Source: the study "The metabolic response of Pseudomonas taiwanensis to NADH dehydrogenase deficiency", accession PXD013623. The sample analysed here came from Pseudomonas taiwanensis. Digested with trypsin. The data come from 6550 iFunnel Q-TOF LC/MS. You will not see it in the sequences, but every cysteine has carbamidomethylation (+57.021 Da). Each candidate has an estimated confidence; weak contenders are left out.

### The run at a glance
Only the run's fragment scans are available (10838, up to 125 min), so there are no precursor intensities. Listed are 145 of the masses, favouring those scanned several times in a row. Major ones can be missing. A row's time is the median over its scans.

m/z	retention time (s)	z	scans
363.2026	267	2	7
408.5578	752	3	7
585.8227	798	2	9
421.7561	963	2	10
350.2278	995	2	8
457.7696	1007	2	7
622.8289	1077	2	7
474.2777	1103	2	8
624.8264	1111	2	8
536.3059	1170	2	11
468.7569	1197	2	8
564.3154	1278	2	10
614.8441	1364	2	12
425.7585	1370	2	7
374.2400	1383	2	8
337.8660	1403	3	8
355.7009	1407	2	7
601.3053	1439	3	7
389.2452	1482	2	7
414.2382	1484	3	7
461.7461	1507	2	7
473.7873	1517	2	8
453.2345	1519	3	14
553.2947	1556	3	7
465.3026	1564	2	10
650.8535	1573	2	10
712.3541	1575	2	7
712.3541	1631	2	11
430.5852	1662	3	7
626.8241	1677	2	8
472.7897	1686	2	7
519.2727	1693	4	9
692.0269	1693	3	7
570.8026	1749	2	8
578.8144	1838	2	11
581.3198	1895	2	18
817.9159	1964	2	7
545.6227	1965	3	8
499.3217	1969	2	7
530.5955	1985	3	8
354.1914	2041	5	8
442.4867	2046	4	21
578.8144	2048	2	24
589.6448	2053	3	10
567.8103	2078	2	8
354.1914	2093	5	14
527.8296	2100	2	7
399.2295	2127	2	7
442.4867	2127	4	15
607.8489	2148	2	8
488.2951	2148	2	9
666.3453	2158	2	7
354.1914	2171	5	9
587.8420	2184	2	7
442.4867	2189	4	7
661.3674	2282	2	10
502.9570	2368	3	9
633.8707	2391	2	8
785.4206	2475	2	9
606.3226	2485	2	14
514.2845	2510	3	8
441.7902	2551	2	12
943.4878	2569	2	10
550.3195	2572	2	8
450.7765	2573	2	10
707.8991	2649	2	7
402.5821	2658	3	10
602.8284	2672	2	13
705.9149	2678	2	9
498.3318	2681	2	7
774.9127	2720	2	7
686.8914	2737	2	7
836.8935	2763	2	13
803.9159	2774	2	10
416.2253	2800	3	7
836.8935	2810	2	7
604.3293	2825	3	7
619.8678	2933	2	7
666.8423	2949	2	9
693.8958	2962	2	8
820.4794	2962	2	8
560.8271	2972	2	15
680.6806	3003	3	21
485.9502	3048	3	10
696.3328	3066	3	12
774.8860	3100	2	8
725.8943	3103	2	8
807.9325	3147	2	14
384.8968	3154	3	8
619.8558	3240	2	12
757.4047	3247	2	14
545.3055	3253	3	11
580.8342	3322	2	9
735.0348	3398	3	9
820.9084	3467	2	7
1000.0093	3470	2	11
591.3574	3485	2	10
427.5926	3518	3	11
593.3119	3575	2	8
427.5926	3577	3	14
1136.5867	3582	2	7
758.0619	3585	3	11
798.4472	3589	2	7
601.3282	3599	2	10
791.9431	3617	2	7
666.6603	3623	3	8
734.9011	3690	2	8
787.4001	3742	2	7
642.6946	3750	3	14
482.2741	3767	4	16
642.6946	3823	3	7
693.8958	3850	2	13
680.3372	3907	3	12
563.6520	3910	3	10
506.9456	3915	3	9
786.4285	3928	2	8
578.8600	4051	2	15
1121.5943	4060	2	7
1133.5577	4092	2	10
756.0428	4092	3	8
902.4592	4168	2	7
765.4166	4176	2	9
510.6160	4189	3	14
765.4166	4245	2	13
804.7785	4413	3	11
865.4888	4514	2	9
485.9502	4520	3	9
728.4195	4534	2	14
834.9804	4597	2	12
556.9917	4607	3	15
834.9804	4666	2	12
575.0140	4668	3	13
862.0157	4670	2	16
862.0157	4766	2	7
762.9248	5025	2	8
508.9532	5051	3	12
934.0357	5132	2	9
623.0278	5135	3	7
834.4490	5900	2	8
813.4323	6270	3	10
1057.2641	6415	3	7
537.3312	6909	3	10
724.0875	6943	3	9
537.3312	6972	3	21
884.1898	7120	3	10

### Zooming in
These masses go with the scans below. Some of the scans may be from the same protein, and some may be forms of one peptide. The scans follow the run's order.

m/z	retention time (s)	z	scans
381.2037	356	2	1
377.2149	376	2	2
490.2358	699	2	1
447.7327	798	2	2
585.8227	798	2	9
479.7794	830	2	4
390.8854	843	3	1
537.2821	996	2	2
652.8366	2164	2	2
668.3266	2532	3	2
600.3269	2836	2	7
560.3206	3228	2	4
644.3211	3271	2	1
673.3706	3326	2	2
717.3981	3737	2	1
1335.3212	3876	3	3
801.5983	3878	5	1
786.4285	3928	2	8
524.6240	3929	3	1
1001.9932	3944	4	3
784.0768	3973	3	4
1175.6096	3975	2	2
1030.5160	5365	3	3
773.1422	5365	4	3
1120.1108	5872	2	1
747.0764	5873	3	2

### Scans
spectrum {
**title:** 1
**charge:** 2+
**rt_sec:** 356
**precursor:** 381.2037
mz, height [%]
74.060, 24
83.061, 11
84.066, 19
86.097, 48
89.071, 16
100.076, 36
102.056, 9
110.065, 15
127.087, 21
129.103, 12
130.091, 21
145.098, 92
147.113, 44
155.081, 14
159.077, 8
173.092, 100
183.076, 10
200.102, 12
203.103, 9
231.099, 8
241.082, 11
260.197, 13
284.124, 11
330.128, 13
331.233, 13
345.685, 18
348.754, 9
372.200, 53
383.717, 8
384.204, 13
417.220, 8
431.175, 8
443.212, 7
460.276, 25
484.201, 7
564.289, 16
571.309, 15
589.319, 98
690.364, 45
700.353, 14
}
Potential peptides:
1. ATEEAIK - firm
Ion assignments:
74.060,immonium T
86.097,immonium L/I
102.056,immonium E
129.103,y1-H2O
145.098,a2
147.113,y1
155.081,b2-H2O
173.092,b2
203.103,int(TE-CO)
231.099,int(TE)
260.197,y2
284.124,b3-H2O
330.128,int(EEA)
331.233,y3
345.685,y6 2+
372.200,precursor-H2O 2+
431.175,b4
443.212,int(EEAI)
460.276,y4
484.201,b5-H2O
571.309,y5-H2O
589.319,y5
690.364,y6

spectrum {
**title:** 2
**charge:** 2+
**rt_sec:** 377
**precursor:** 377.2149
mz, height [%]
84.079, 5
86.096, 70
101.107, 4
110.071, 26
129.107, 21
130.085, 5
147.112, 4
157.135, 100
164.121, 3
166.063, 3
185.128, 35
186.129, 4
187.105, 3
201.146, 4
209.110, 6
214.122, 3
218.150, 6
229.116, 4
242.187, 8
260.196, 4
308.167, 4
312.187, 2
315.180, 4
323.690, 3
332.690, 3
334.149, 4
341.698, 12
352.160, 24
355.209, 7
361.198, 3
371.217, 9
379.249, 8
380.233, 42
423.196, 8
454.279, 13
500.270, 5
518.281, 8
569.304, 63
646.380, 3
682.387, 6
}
Potential peptides:
1. ALDVHAK - firm
Ion assignments:
84.079,immonium K-NH3
86.096,immonium L/I
101.107,immonium K
110.071,immonium H
130.085,y1-NH3
147.112,y1
157.135,a2
185.128,b2
186.129,b2 M+1
218.150,y2
229.116,int(LD)
332.690,y6-H2O 2+
341.698,y6 2+
352.160,int(DVH)
355.209,y3
423.196,int(DVHA)
454.279,y4
569.304,y5
682.387,y6

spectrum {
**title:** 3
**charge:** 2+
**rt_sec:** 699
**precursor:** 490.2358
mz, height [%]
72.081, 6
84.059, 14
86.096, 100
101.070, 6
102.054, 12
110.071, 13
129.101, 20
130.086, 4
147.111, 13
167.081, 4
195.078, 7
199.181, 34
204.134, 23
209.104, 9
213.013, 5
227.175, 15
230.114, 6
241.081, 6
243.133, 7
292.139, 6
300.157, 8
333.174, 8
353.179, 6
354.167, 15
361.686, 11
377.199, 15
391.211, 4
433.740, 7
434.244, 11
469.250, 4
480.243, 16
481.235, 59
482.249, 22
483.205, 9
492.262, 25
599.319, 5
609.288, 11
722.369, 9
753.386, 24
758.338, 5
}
Potential peptides:
1. QELEFEGK - firm
Ion assignments:
86.096,immonium L/I
101.070,a1
102.054,immonium E
129.101,y1-H2O
130.086,y1-NH3
147.111,y1
204.134,y2
230.114,a2
241.081,b2-NH3
243.133,int(EL)
333.174,y3
353.179,b3-H2O
354.167,b3-NH3
361.686,y6 2+
480.243,y4
481.235,precursor-H2O 2+
483.205,b4-NH3
609.288,y5
722.369,y6
758.338,b6-H2O

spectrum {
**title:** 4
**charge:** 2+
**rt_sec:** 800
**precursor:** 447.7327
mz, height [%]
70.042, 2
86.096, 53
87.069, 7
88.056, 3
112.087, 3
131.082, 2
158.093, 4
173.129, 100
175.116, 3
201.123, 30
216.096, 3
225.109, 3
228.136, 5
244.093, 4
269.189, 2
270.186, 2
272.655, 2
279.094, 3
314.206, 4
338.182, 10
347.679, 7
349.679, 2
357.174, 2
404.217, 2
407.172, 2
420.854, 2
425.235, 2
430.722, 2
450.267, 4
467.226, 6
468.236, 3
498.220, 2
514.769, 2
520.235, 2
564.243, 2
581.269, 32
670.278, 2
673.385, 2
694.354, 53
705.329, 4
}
Potential peptides:
1. SLINEYR - firm
Ion assignments:
86.096,immonium L/I
112.087,immonium R-NH3
158.093,y1-NH3
173.129,a2
175.116,y1
201.123,b2
216.096,int(NE-CO)
244.093,int(NE)
314.206,b3
338.182,y2
347.679,y5 2+
357.174,int(INE)
404.217,y6 2+
467.226,y3
520.235,int(INEY)
564.243,y4-NH3
581.269,y4
694.354,y5

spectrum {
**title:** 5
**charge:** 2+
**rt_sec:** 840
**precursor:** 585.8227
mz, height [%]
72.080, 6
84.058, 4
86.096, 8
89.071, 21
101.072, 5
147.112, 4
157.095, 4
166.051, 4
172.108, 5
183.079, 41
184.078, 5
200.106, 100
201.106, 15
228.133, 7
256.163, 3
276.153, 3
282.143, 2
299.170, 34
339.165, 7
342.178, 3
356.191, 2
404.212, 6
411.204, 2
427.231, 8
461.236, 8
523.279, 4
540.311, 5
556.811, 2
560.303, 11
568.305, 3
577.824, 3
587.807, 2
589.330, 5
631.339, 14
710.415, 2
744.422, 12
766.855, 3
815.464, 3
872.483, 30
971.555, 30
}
Potential peptides:
1. AQVGALAVGGAEK - firm
Ion assignments:
72.080,immonium V
86.096,immonium L/I
101.072,immonium Q
147.112,y1
172.108,a2
183.079,b2-NH3
200.106,b2
228.133,int(QV)
256.163,int(ALA)
276.153,y2
282.143,b3-NH3
299.170,b3
339.165,b4-NH3
356.191,b4
404.212,y4
427.231,b5
461.236,y5
523.279,b6-NH3
540.311,b6
560.303,y6
631.339,y7
710.415,b8
744.422,y8
815.464,y9
872.483,y10
971.555,y11

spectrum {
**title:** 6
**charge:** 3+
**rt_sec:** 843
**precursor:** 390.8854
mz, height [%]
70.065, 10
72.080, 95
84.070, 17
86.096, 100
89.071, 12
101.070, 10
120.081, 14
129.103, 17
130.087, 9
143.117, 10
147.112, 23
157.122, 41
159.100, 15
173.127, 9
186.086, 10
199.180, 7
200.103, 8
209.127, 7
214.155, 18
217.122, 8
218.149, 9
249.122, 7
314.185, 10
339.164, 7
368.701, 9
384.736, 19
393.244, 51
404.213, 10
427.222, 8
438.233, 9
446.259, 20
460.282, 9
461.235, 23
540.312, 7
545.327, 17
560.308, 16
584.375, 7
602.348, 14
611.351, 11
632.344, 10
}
Same neutral mass as scan 5, in a different charge state and at about the same time. Shared peaks include that scan's b2, b6, y1, y4, y5 and y6.
Potential peptides:
1. AQVGALAVGGAEK - firm
Ion assignments:
72.080,immonium V
86.096,immonium L/I
101.070,immonium Q
129.103,y1-H2O
130.087,y1-NH3
147.112,y1
186.086,int(GGA)
200.103,b2
339.164,b4-NH3
404.213,y4
461.235,y5
540.312,b6
560.308,y6
611.351,b7

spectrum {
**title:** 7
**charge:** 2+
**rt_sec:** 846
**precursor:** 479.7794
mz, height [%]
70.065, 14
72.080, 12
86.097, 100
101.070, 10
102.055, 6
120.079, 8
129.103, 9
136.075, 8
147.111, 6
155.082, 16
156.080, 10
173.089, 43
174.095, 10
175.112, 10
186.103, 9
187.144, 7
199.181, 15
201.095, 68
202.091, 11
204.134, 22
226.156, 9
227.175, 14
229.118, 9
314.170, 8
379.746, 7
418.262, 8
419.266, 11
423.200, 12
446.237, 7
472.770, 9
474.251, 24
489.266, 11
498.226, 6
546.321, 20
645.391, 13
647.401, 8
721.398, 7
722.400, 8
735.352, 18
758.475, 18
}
Potential peptides:
1. AELVQTIGK - firm
Ion assignments:
72.080,immonium V
86.097,immonium L/I
101.070,immonium Q
102.055,immonium E
129.103,y1-H2O
147.111,y1
173.089,a2
204.134,y2
314.170,b3
379.746,y7 2+
418.262,y4
546.321,y5
645.391,y6
758.475,y7

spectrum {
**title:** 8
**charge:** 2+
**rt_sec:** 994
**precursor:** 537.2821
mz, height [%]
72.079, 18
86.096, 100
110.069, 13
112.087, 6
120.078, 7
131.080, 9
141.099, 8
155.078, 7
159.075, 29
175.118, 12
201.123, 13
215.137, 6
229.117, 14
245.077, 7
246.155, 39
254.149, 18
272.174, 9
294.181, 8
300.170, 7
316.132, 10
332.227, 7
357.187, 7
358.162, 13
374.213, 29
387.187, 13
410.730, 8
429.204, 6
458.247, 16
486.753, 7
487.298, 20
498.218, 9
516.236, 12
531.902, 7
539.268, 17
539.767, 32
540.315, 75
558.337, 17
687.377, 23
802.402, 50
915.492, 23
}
Potential peptides:
1. ASLDEALQAR - firm
Ion assignments:
86.096,immonium L/I
112.087,immonium R-NH3
131.080,a2
159.075,b2
175.118,y1
201.123,int(SL)
229.117,int(LD)
245.077,int(DE)
246.155,y2
254.149,b3-H2O
357.187,y3-NH3
358.162,int(LDE)
374.213,y3
387.187,b4
458.247,y8 2+
487.298,y4
498.218,b5-H2O
516.236,b5
558.337,y5
687.377,y6
802.402,y7
915.492,y8

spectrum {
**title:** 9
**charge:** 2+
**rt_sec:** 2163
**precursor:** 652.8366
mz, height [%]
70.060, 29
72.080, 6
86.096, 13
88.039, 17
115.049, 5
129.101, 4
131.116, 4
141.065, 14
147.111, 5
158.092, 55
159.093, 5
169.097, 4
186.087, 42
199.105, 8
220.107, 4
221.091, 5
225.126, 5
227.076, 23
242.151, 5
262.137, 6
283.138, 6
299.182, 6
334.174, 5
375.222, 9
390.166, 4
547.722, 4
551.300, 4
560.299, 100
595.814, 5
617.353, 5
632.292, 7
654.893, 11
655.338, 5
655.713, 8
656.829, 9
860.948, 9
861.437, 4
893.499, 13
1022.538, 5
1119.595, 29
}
Potential peptides:
1. NAPEYIEIIDK - firm
Ion assignments:
86.096,immonium L/I
88.039,immonium D
129.101,y1-H2O
147.111,y1
158.092,a2
169.097,int(AP)
186.087,b2
262.137,y2
283.138,b3
375.222,y3
390.166,int(PEY)
551.300,y9-H2O 2+
560.299,y9 2+
595.814,y10 2+
617.353,y5
632.292,int(PEYIE)
893.499,y7
1022.538,y8
1119.595,y9

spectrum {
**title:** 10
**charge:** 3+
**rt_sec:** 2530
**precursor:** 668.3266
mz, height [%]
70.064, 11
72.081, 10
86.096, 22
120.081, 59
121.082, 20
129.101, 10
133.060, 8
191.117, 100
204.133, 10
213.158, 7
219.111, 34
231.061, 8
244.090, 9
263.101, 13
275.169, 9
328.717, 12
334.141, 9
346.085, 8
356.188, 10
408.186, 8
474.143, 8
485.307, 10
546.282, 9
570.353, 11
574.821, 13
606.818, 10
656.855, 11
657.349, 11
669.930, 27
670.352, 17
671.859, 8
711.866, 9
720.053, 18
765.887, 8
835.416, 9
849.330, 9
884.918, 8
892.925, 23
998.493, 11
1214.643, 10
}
Potential peptides:
1. AFDDDQVTIDFNHPLAGK - good
Ion assignments:
70.064,immonium P
72.081,immonium V
86.096,immonium L/I
120.081,immonium F
129.101,y1-H2O
191.117,a2
204.133,y2
219.111,b2
231.061,int(DD)
244.090,int(DQ)
263.101,int(FD)
275.169,y3
334.141,b3
346.085,int(DDD)
474.143,int(DDDQ)
485.307,y5
606.818,y11 2+
711.866,y13-NH3 2+
835.416,y15 2+
892.925,y16 2+
998.493,y9

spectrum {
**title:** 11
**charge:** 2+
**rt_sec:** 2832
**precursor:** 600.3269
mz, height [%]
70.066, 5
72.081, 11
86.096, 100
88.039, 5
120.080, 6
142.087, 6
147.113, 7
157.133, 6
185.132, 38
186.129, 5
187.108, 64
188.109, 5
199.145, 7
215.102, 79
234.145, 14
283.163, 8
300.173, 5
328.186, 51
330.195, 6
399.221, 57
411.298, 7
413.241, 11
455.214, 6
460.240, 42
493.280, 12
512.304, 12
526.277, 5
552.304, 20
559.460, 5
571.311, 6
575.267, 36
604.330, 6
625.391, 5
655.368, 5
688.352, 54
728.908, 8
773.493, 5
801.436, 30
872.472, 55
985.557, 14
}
Potential peptides:
1. DVIALLDPESK - firm
Ion assignments:
70.066,immonium P
72.081,immonium V
86.096,immonium L/I
88.039,a1
147.113,y1
187.108,a2
188.109,a2 M+1
215.102,b2
234.145,y2
328.186,b3
399.221,b4
411.298,int(IALL)
413.241,int(ALLD)
455.214,int(LDPE)
460.240,y4
493.280,y9 2+
512.304,b5
575.267,y5
625.391,b6
688.352,y6
801.436,y7
872.472,y8
985.557,y9

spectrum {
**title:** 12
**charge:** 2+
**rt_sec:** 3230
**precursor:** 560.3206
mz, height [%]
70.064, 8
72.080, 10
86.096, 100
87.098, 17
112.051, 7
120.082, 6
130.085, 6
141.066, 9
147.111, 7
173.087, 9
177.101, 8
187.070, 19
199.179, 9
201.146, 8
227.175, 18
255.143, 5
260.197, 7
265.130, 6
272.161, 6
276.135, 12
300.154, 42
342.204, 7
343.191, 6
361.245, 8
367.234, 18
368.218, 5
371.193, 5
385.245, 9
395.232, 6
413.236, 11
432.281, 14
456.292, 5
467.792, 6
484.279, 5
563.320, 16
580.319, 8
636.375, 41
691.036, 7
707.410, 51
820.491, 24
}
Potential peptides:
1. ADLLAGFATLK - firm
Ion assignments:
86.096,immonium L/I
87.098,immonium L/I M+1
120.082,immonium F
130.085,y1-NH3
147.111,y1
187.070,b2
199.179,int(LL-CO)
227.175,int(LL)
260.197,y2
272.161,a3
276.135,int(AGF)
300.154,b3
342.204,int(DLL)
361.245,y3
385.245,a4
395.232,b4-H2O
413.236,b4
432.281,y4
484.279,b5
636.375,y6
707.410,y7
820.491,y8

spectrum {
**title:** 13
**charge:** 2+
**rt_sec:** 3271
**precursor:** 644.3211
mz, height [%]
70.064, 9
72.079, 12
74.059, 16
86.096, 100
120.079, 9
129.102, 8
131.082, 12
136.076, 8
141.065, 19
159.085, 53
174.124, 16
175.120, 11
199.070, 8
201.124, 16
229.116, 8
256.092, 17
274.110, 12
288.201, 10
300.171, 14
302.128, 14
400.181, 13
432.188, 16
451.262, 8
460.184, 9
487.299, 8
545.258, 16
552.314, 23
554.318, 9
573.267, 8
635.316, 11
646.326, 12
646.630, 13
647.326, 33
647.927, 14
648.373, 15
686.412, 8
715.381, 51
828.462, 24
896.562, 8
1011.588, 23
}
Potential peptides:
1. GTDWLYTYLR - firm
Ion assignments:
74.059,immonium T
86.096,immonium L/I
131.082,a2
136.076,immonium Y
141.065,b2-H2O
175.120,y1
256.092,b3-H2O
288.201,y2
300.171,int(WL)
432.188,a4
451.262,y3
460.184,b4
552.314,y4
573.267,b5
635.316,precursor-H2O 2+
715.381,y5
828.462,y6

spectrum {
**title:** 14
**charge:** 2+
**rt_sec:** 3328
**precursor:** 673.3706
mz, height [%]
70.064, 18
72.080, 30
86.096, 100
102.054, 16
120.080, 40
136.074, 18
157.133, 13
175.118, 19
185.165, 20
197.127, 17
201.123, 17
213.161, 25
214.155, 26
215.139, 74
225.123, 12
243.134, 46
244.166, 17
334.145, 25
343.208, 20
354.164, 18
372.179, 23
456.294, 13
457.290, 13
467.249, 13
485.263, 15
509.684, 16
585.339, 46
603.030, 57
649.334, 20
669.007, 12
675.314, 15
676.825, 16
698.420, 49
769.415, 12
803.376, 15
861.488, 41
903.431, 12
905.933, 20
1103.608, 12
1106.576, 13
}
Potential peptides:
1. EIELYIELPAR - firm
Ion assignments:
70.064,immonium P
86.096,immonium L/I
102.054,a1
136.074,immonium Y
175.118,y1
215.139,a2
225.123,b2-H2O
243.134,b2
343.208,y3
354.164,b3-H2O
372.179,b3
456.294,y4
467.249,b4-H2O
485.263,b4
585.339,y5
698.420,y6
861.488,y7
1103.608,y9

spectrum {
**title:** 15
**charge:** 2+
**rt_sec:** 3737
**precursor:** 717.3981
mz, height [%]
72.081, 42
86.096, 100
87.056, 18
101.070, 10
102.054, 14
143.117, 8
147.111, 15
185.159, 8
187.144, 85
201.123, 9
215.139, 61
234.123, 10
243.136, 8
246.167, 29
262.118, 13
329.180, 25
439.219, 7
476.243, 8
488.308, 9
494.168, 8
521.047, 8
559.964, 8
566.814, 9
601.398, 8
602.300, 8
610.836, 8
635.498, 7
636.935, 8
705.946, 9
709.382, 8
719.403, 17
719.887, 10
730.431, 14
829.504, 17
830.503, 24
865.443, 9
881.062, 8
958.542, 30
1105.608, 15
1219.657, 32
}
Potential peptides:
1. TLNFEVEILEVK - firm
Ion assignments:
72.081,immonium V
86.096,immonium L/I
87.056,immonium N
102.054,immonium E
147.111,y1
187.144,a2
215.139,b2
234.123,int(NF-CO)
262.118,int(NF)
329.180,b3
476.243,b4
488.308,y4
601.398,y5
730.431,y6
829.504,y7
958.542,y8
1105.608,y9
1219.657,y10

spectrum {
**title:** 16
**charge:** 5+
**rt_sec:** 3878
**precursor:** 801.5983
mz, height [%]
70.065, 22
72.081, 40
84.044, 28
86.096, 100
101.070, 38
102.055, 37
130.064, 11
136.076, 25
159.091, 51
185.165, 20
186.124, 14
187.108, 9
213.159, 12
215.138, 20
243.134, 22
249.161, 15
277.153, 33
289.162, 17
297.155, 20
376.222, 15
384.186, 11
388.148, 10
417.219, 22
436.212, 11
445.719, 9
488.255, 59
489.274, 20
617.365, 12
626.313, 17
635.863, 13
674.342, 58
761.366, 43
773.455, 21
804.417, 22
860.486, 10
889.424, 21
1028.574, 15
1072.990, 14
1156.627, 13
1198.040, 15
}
Potential peptides:
1. YLVLQGVSPAQLELVSYGEERPVATGNDEQSWAQNR - good
Ion assignments:
70.065,immonium P
72.081,immonium V
84.044,immonium E-H2O
86.096,immonium L/I
101.070,immonium Q
102.055,immonium E
136.076,immonium Y
159.091,immonium W
185.165,int(LV-CO)
187.108,int(VS)
213.159,int(LV)
215.138,int(LE-CO)
243.134,int(LE)
249.161,a2
277.153,b2
289.162,y2
297.155,int(PAQ)
376.222,b3
384.186,int(SPAQ)
417.219,y3
436.212,y7-H2O 2+
488.255,y4
617.365,b5
674.342,y5
761.366,y6
773.455,b7
860.486,b8
889.424,y7
1028.574,b10
1156.627,b11

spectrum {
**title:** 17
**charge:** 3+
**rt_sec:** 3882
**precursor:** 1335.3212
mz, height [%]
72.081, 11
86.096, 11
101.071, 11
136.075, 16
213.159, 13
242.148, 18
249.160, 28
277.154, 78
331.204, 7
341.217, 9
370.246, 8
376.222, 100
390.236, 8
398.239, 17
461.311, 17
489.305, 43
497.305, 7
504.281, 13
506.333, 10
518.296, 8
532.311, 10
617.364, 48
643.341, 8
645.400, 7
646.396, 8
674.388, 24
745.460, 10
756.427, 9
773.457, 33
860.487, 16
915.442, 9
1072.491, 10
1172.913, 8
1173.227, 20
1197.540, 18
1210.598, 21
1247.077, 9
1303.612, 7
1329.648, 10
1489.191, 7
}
Same neutral mass as scan 16, in a different charge state and at about the same time. Recurring here: that scan's b2, b3, b5, b7 and b8.
Potential peptides:
1. YLVLQGVSPAQLELVSYGEERPVATGNDEQSWAQNR - good
Ion assignments:
72.081,immonium V
86.096,immonium L/I
101.071,immonium Q
136.075,immonium Y
213.159,int(LV)
242.148,int(LQ)
249.160,a2
277.154,b2
341.217,int(VLQ)
376.222,b3
398.239,int(VLQG)
461.311,a4
489.305,b4
617.364,b5
646.396,a6
674.388,b6
745.460,a7
756.427,b7-NH3
773.457,b7
860.487,b8
1072.491,y19 2+
1197.540,y21 2+
1247.077,y22 2+
1303.612,y23 2+
1329.648,precursor-NH3 3+

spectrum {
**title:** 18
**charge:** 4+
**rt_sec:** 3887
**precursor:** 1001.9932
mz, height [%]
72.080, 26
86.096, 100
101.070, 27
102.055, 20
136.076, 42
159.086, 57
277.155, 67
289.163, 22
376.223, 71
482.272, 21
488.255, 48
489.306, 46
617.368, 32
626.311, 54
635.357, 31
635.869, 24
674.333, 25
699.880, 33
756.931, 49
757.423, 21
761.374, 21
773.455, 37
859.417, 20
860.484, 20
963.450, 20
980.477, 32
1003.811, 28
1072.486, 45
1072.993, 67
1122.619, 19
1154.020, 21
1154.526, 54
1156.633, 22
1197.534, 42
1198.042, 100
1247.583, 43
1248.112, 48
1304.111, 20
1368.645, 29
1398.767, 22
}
Compared with scan 16, this peptide measures about 0.99 Da heavier. Recurring here: scan 16's b5, b7, b8, b11, y2, y4, y5 and y6.
Potential peptides:
1. YLVLQGVSPAQLELVSYGEERPVATGN[+0.9840]DEQSWAQNR - tentative
2. YLVLQGVSPAQLELVSYGEERPVATGNDEQ[+0.9840]SWAQNR - speculative
Ion assignments under the best match:
72.080,immonium V
86.096,immonium L/I
101.070,immonium Q
102.055,immonium E
136.076,immonium Y
277.155,b2
289.163,y2
376.223,b3
482.272,int(ERPV)
488.255,y4
489.306,b4
617.368,b5
674.333,y5
761.374,y6
773.455,b7
860.484,b8
1072.993,y19 2+
1154.526,y20 2+
1156.633,b11
1198.042,y21 2+
1247.583,y22 2+
1304.111,y23 2+
1368.645,y24 2+
1398.767,b13

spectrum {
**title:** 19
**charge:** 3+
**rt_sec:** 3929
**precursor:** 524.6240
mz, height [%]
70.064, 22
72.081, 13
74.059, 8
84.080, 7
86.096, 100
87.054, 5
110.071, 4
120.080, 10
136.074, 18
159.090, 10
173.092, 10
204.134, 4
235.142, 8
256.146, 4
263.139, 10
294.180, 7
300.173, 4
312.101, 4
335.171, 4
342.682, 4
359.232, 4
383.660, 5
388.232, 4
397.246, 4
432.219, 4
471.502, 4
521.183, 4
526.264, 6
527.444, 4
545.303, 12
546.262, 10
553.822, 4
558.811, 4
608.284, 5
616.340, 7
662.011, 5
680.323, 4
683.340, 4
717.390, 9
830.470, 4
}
Potential peptides:
1. YVWPPVITALQER - firm
Ion assignments:
70.064,immonium P
72.081,immonium V
74.059,immonium T
86.096,immonium L/I
136.074,immonium Y
159.090,immonium W
173.092,int(TA)
235.142,a2
263.139,b2
294.180,int(PPV)
432.219,y3
545.303,y4
616.340,y5
717.390,y6
830.470,y7

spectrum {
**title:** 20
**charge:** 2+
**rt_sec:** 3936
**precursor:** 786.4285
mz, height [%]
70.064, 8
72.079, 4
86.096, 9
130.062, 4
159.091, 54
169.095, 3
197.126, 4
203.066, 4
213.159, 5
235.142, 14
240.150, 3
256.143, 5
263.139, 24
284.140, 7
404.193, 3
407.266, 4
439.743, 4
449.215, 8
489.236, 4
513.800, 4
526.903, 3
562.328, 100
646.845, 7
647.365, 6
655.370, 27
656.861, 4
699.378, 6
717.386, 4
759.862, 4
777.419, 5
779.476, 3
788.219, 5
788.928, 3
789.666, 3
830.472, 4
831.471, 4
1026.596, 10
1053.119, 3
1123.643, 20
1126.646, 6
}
The same neutral mass as scan 19, at another charge and at about the same time. Shared peaks include scan 19's b2, y6 and y7.
Potential peptides:
1. YVWPPVITALQER - good
Ion assignments:
70.064,immonium P
72.079,immonium V
86.096,immonium L/I
159.091,immonium W
213.159,int(VI)
235.142,a2
256.143,int(WP-CO)
263.139,b2
284.140,int(WP)
407.266,int(PPVI)
449.215,b3
513.800,y9 2+
562.328,y10 2+
646.845,y11-NH3 2+
655.370,y11 2+
699.378,y6-H2O
717.386,y6
777.419,precursor-H2O 2+
830.472,y7
831.471,y7 M+1
1026.596,y9
1123.643,y10

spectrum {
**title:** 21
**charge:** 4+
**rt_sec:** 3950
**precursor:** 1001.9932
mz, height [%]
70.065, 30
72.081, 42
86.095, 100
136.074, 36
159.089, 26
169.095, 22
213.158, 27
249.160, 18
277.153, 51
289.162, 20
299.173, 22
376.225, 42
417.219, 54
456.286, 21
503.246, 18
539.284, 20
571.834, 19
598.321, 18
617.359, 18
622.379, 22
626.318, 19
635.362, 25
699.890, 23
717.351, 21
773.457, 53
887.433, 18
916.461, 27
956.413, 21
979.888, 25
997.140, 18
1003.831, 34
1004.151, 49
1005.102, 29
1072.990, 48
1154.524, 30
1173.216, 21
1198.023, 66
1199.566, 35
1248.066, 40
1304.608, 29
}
Compared with scan 16, the neutral mass is about 0.99 Da heavier. Recurring here: that scan's b2, b3, b5, b7, y2 and y3.
Potential peptides:
1. YLVLQGVSPAQLELVSYGEERPVATGN[+0.9840]DEQSWAQNR - tentative
2. YLVLQGVSPAQLELVSYGEERPVATGNDEQ[+0.9840]SWAQNR - speculative
Ion assignments under the best match:
70.065,immonium P
72.081,immonium V
86.095,immonium L/I
136.074,immonium Y
159.089,immonium W
213.158,int(LV)
249.160,a2
277.153,b2
289.162,y2
299.173,int(LQG)
376.225,b3
417.219,y3
539.284,int(PAQLE)
617.359,b5
773.457,b7
1072.990,y19 2+
1154.524,y20 2+
1198.023,y21 2+

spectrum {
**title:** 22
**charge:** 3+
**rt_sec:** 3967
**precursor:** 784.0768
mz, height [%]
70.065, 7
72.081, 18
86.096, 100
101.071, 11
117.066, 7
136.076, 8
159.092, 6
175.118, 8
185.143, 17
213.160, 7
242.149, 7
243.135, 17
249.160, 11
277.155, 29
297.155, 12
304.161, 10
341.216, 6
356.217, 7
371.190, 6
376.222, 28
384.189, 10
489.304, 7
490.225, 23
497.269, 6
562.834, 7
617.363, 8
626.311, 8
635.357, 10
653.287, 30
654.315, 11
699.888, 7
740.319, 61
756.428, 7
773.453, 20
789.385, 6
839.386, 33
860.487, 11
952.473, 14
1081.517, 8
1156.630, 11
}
Relative to scan 17, the neutral mass is about 1653.73 Da lighter. Recurring here: that scan's b2, b3, b4, b5, b7 and b8.
Potential peptides:
1. YLVLQGVSPAQLELVSYGEER - firm
Ion assignments:
70.065,immonium P
72.081,immonium V
86.096,immonium L/I
101.071,immonium Q
136.076,immonium Y
175.118,y1
213.160,int(LV)
242.149,int(LQ)
243.135,int(LE)
249.160,a2
277.155,b2
297.155,int(PAQ)
304.161,y2
341.216,int(VLQ)
356.217,int(LEL)
371.190,int(QLE)
376.222,b3
384.189,int(SPAQ)
489.304,b4
490.225,y4
617.363,b5
653.287,y5
740.319,y6
756.428,b7-NH3
773.453,b7
789.385,y14 2+
839.386,y7
860.487,b8
952.473,y8
1081.517,y9
1156.630,b11

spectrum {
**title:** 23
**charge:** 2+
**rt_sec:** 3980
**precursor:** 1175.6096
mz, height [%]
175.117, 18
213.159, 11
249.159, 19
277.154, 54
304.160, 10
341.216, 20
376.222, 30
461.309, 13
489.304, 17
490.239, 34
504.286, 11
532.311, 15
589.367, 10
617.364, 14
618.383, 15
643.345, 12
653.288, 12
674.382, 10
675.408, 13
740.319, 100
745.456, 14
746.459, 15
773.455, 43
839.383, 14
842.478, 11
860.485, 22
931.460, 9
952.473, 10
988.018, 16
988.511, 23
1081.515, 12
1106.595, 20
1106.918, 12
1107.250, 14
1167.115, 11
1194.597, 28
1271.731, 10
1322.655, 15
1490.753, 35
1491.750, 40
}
Same neutral mass as scan 22, in a different charge state and at about the same time. Shared peaks include scan 22's b8, y1, y2, y5, y6, y7, y8 and y9.
Potential peptides:
1. YLVLQGVSPAQLELVSYGEER - firm
Ion assignments:
175.117,y1
213.159,int(LV)
249.159,a2
277.154,b2
304.160,y2
341.216,int(VLQ)
376.222,b3
461.309,a4
489.304,b4
589.367,a5
617.364,b5
653.288,y5
674.382,b6
740.319,y6
745.456,a7
773.455,b7
839.383,y7
842.478,b8-H2O
860.485,b8
931.460,y17 2+
952.473,y8
988.018,y18 2+
988.511,y18 2+ M+1
1081.515,y9
1167.115,precursor-NH3 2+
1194.597,y10
1322.655,y11
1490.753,y13
1491.750,y13 M+1

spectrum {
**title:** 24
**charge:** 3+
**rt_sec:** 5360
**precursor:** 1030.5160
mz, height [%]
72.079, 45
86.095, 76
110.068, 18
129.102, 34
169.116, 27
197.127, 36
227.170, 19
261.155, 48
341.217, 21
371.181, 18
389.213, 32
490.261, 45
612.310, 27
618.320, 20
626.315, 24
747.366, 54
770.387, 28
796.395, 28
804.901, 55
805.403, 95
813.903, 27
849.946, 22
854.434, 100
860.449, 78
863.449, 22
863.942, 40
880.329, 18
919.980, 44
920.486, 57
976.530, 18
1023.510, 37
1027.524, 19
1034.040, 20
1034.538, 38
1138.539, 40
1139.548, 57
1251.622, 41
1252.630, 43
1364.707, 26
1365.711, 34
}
Potential peptides:
1. VPVLETEHGFLSETSVILDYIEQTQGGK - good
Ion assignments:
72.079,immonium V
86.095,immonium L/I
129.102,y1-H2O
197.127,b2
261.155,y3
389.213,y4
490.261,y5
618.320,y6
626.315,y11 2+
747.366,y7
770.387,b14 2+
804.901,b15-H2O 2+
805.403,b15-H2O 2+ M+1
813.903,b15 2+
854.434,b16-H2O 2+
860.449,y8
863.449,b16 2+
919.980,b17 2+
920.486,b17 2+ M+1
976.530,b18 2+
1023.510,y9
1034.040,b19 2+
1034.538,b19 2+ M+1
1138.539,y10
1251.622,y11
1252.630,y11 M+1
1364.707,y12
1365.711,y12 M+1

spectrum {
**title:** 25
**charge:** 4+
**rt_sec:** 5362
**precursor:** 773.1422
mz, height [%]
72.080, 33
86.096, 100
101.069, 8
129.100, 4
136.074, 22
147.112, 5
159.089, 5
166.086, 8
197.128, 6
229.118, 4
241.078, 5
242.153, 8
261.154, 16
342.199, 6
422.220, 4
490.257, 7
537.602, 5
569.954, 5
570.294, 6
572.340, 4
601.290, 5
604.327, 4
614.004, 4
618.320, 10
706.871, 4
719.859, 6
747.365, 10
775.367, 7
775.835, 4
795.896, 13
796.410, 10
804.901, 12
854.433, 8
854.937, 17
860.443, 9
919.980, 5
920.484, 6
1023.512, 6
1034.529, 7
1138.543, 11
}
Same neutral mass as scan 24, at another charge and at about the same time. The peaks in common include that scan's b17 2+, y3, y5, y6, y7, y8, y9 and y10.
Potential peptides:
1. VPVLETEHGFLSETSVILDYIEQTQGGK - good
Ion assignments:
72.080,immonium V
86.096,immonium L/I
136.074,immonium Y
147.112,y1
197.128,b2
229.118,int(LD)
261.154,y3
342.199,int(VLE)
422.220,y8-NH3 2+
490.257,y5
601.290,y6-NH3
618.320,y6
719.859,b13 2+
747.365,y7
804.901,b15-H2O 2+
854.433,b16-H2O 2+
860.443,y8
919.980,b17 2+
920.484,b17 2+ M+1
1023.512,y9
1138.543,y10

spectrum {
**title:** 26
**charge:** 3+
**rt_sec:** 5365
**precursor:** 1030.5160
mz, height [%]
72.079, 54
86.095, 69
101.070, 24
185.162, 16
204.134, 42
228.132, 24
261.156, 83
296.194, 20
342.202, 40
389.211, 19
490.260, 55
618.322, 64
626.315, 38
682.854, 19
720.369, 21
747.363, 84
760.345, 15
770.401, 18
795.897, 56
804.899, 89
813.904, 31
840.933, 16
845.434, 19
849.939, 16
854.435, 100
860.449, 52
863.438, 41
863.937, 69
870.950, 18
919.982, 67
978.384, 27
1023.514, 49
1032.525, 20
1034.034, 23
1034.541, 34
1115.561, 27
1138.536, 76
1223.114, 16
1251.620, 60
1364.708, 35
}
The same precursor as scan 24 and at about the same time. Recurring here: that scan's y6, y7, y8, y9, y10, y11, y11 2+ and y12.
Potential peptides:
1. VPVLETEHGFLSETSVILDYIEQTQGGK - firm
Ion assignments:
72.079,immonium V
86.095,immonium L/I
101.070,immonium Q
204.134,y2
261.156,y3
296.194,b3
342.202,int(VLE)
389.211,y4
490.260,y5
618.322,y6
626.315,y11 2+
682.854,y12 2+
747.363,y7
804.899,b15-H2O 2+
813.904,b15 2+
854.435,b16-H2O 2+
860.449,y8
863.438,b16 2+
863.937,b16 2+ M+1
919.982,b17 2+
1023.514,y9
1034.034,b19 2+
1034.541,b19 2+ M+1
1115.561,b20 2+
1138.536,y10
1251.620,y11
1364.708,y12

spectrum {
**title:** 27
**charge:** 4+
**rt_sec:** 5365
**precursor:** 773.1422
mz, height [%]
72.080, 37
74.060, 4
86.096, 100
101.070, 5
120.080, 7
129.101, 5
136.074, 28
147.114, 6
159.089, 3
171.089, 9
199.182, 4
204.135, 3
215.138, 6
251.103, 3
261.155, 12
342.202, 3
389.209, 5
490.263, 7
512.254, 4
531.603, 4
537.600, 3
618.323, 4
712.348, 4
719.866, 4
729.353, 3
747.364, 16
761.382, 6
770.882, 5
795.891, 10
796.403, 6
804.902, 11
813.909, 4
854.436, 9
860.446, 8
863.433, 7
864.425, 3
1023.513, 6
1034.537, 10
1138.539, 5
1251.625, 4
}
Same precursor as scan 25 and at about the same time. Recurring here: scan 25's y1, y3, y5, y6, y7, y8, y9 and y10.
Potential peptides:
1. VPVLETEHGFLSETSVILDYIEQTQGGK - firm
Ion assignments:
72.080,immonium V
74.060,y1 2+
86.096,immonium L/I
101.070,immonium Q
120.080,immonium F
129.101,y1-H2O
136.074,immonium Y
147.114,y1
204.135,y2
261.155,y3
342.202,int(VLE)
389.209,y4
490.263,y5
512.254,y9 2+
618.323,y6
719.866,b13 2+
729.353,y7-H2O
747.364,y7
761.382,b14-H2O 2+
804.902,b15-H2O 2+
813.909,b15 2+
854.436,b16-H2O 2+
860.446,y8
863.433,b16 2+
1023.513,y9
1138.539,y10
1251.625,y11

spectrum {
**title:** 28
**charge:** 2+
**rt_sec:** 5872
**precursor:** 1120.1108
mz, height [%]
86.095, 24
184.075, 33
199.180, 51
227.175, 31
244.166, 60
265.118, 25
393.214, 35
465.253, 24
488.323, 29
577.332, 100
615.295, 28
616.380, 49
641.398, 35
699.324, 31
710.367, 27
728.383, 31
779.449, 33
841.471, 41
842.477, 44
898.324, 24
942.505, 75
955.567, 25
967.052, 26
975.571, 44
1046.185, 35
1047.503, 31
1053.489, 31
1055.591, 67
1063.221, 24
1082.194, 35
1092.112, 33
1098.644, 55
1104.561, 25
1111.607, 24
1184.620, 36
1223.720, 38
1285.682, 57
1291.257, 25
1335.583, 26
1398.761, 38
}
Potential peptides:
1. ILASDLDLLTEIYYQTLVR - firm
Ion assignments:
86.095,immonium L/I
199.180,a2
227.175,b2
488.323,y4
616.380,y5
710.367,b7-H2O
728.383,b7
779.449,y6
841.471,b8
942.505,y7
1055.591,b10
1111.607,precursor-NH3 2+
1285.682,y10
1398.761,y11

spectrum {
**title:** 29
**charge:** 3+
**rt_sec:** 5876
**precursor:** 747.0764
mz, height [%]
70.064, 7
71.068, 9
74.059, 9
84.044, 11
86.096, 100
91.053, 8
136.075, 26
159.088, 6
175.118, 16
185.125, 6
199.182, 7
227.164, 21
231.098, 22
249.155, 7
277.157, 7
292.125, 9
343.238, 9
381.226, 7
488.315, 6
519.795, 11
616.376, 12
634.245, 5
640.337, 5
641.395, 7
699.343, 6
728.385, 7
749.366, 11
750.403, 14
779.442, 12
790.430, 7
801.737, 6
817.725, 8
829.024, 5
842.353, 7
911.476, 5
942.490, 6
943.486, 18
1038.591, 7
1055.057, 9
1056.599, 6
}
The same neutral mass as scan 28, in a different charge state and at about the same time. Shared peaks include scan 28's b7, y4, y5, y6 and y7.
Potential peptides:
1. ILASDLDLLTEIYYQTLVR - good
Ion assignments:
74.059,immonium T
84.044,immonium E-H2O
86.096,immonium L/I
136.075,immonium Y
175.118,y1
199.182,a2
231.098,int(TE)
381.226,y6-H2O 2+
488.315,y4
616.376,y5
728.385,b7
779.442,y6
942.490,y7
1055.057,y18-NH3 2+

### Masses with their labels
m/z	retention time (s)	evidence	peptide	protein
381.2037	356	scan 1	ATEEAIK	DNA binding protein (A0ABR6V8S0)
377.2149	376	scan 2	ALDVHAK	pal
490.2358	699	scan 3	QELEFEGK	DNA binding protein (A0ABR6V8S0)
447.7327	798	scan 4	SLINEYR	DNA binding protein (A0ABR6V8S0)
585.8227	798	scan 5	AQVGALAVGGAEK	atpF
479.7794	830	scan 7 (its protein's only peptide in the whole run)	AELVQTIGK	yhbY (rests on one peptide)
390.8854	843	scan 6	AQVGALAVGGAEK	atpF
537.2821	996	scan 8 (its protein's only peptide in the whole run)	ASLDEALQAR	Nitroreductase family protein (A0A7L9GHC6) (rests on one peptide)
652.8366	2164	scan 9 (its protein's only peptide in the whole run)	NAPEYIEIIDK	PA4642 family protein (A0A7L9GH31) (rests on one peptide)
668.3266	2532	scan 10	AFDDDQVTIDFNHPLAGK	fkpB
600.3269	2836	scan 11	DVIALLDPESK	DNA binding protein (A0ABR6V8S0)
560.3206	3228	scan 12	ADLLAGFATLK	Glutathione S-transferase (A0A7L9GJ23)
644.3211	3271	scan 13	GTDWLYTYLR	Cytochrome c1 (A0ABR6V8Y3)
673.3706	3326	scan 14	EIELYIELPAR	Glutathione S-transferase (A0A7L9GJ23)
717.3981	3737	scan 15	TLNFEVEILEVK	fkpB
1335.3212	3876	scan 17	YLVLQGVSPAQLELVSYGEERPVATGNDEQSWAQNR	pal
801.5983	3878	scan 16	YLVLQGVSPAQLELVSYGEERPVATGNDEQSWAQNR	pal
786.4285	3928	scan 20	YVWPPVITALQER	atpF
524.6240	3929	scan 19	YVWPPVITALQER	atpF
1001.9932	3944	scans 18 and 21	YLVLQGVSPAQLELVSYGEERPVATGN[+0.9840]DEQSWAQNR (uncertain)	pal, if the peptide is right
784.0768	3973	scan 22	YLVLQGVSPAQLELVSYGEER	pal
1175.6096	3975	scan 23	YLVLQGVSPAQLELVSYGEER	pal
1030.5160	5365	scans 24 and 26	VPVLETEHGFLSETSVILDYIEQTQGGK	Glutathione S-transferase (A0A7L9GJ23)
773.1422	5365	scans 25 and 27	VPVLETEHGFLSETSVILDYIEQTQGGK	Glutathione S-transferase (A0A7L9GJ23)
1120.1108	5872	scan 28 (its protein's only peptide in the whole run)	ILASDLDLLTEIYYQTLVR	dapE (rests on one peptide)
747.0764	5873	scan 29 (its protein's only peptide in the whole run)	ILASDLDLLTEIYYQTLVR	dapE (rests on one peptide)

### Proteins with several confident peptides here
- Scans 1, 3, 4 and 11: 4 peptides of DNA binding protein (HU747_14930, A0ABR6V8S0). These scans cover residues 2-15, 32-39 and 53-63 of its 125 residues.
- Scans 2, 16, 17, 22 and 23: 3 peptides of Peptidoglycan-associated lipoprotein (pal, A0A7L9GG11). These scans cover residues 81-87 and 125-160 of its 166 residues. Scans 18 and 21 may belong here too.
- Scans 5, 6, 19 and 20: 2 peptides of ATP synthase subunit b (atpF, A0A7L9GJJ4). These scans cover residues 24-36 and 122-134 of its 156 residues.
- Scans 10 and 15: 2 peptides of Peptidyl-prolyl cis-trans isomerase (fkpB, A0ABR6V7U7). These scans cover residues 114-143 of its 145 residues.
- Scans 12, 14, 24, 25, 26 and 27: 3 peptides of Glutathione S-transferase (ICN73_05655, A0A7L9GJ23). These scans cover residues 49-76, 95-105 and 127-137 of its 220 residues.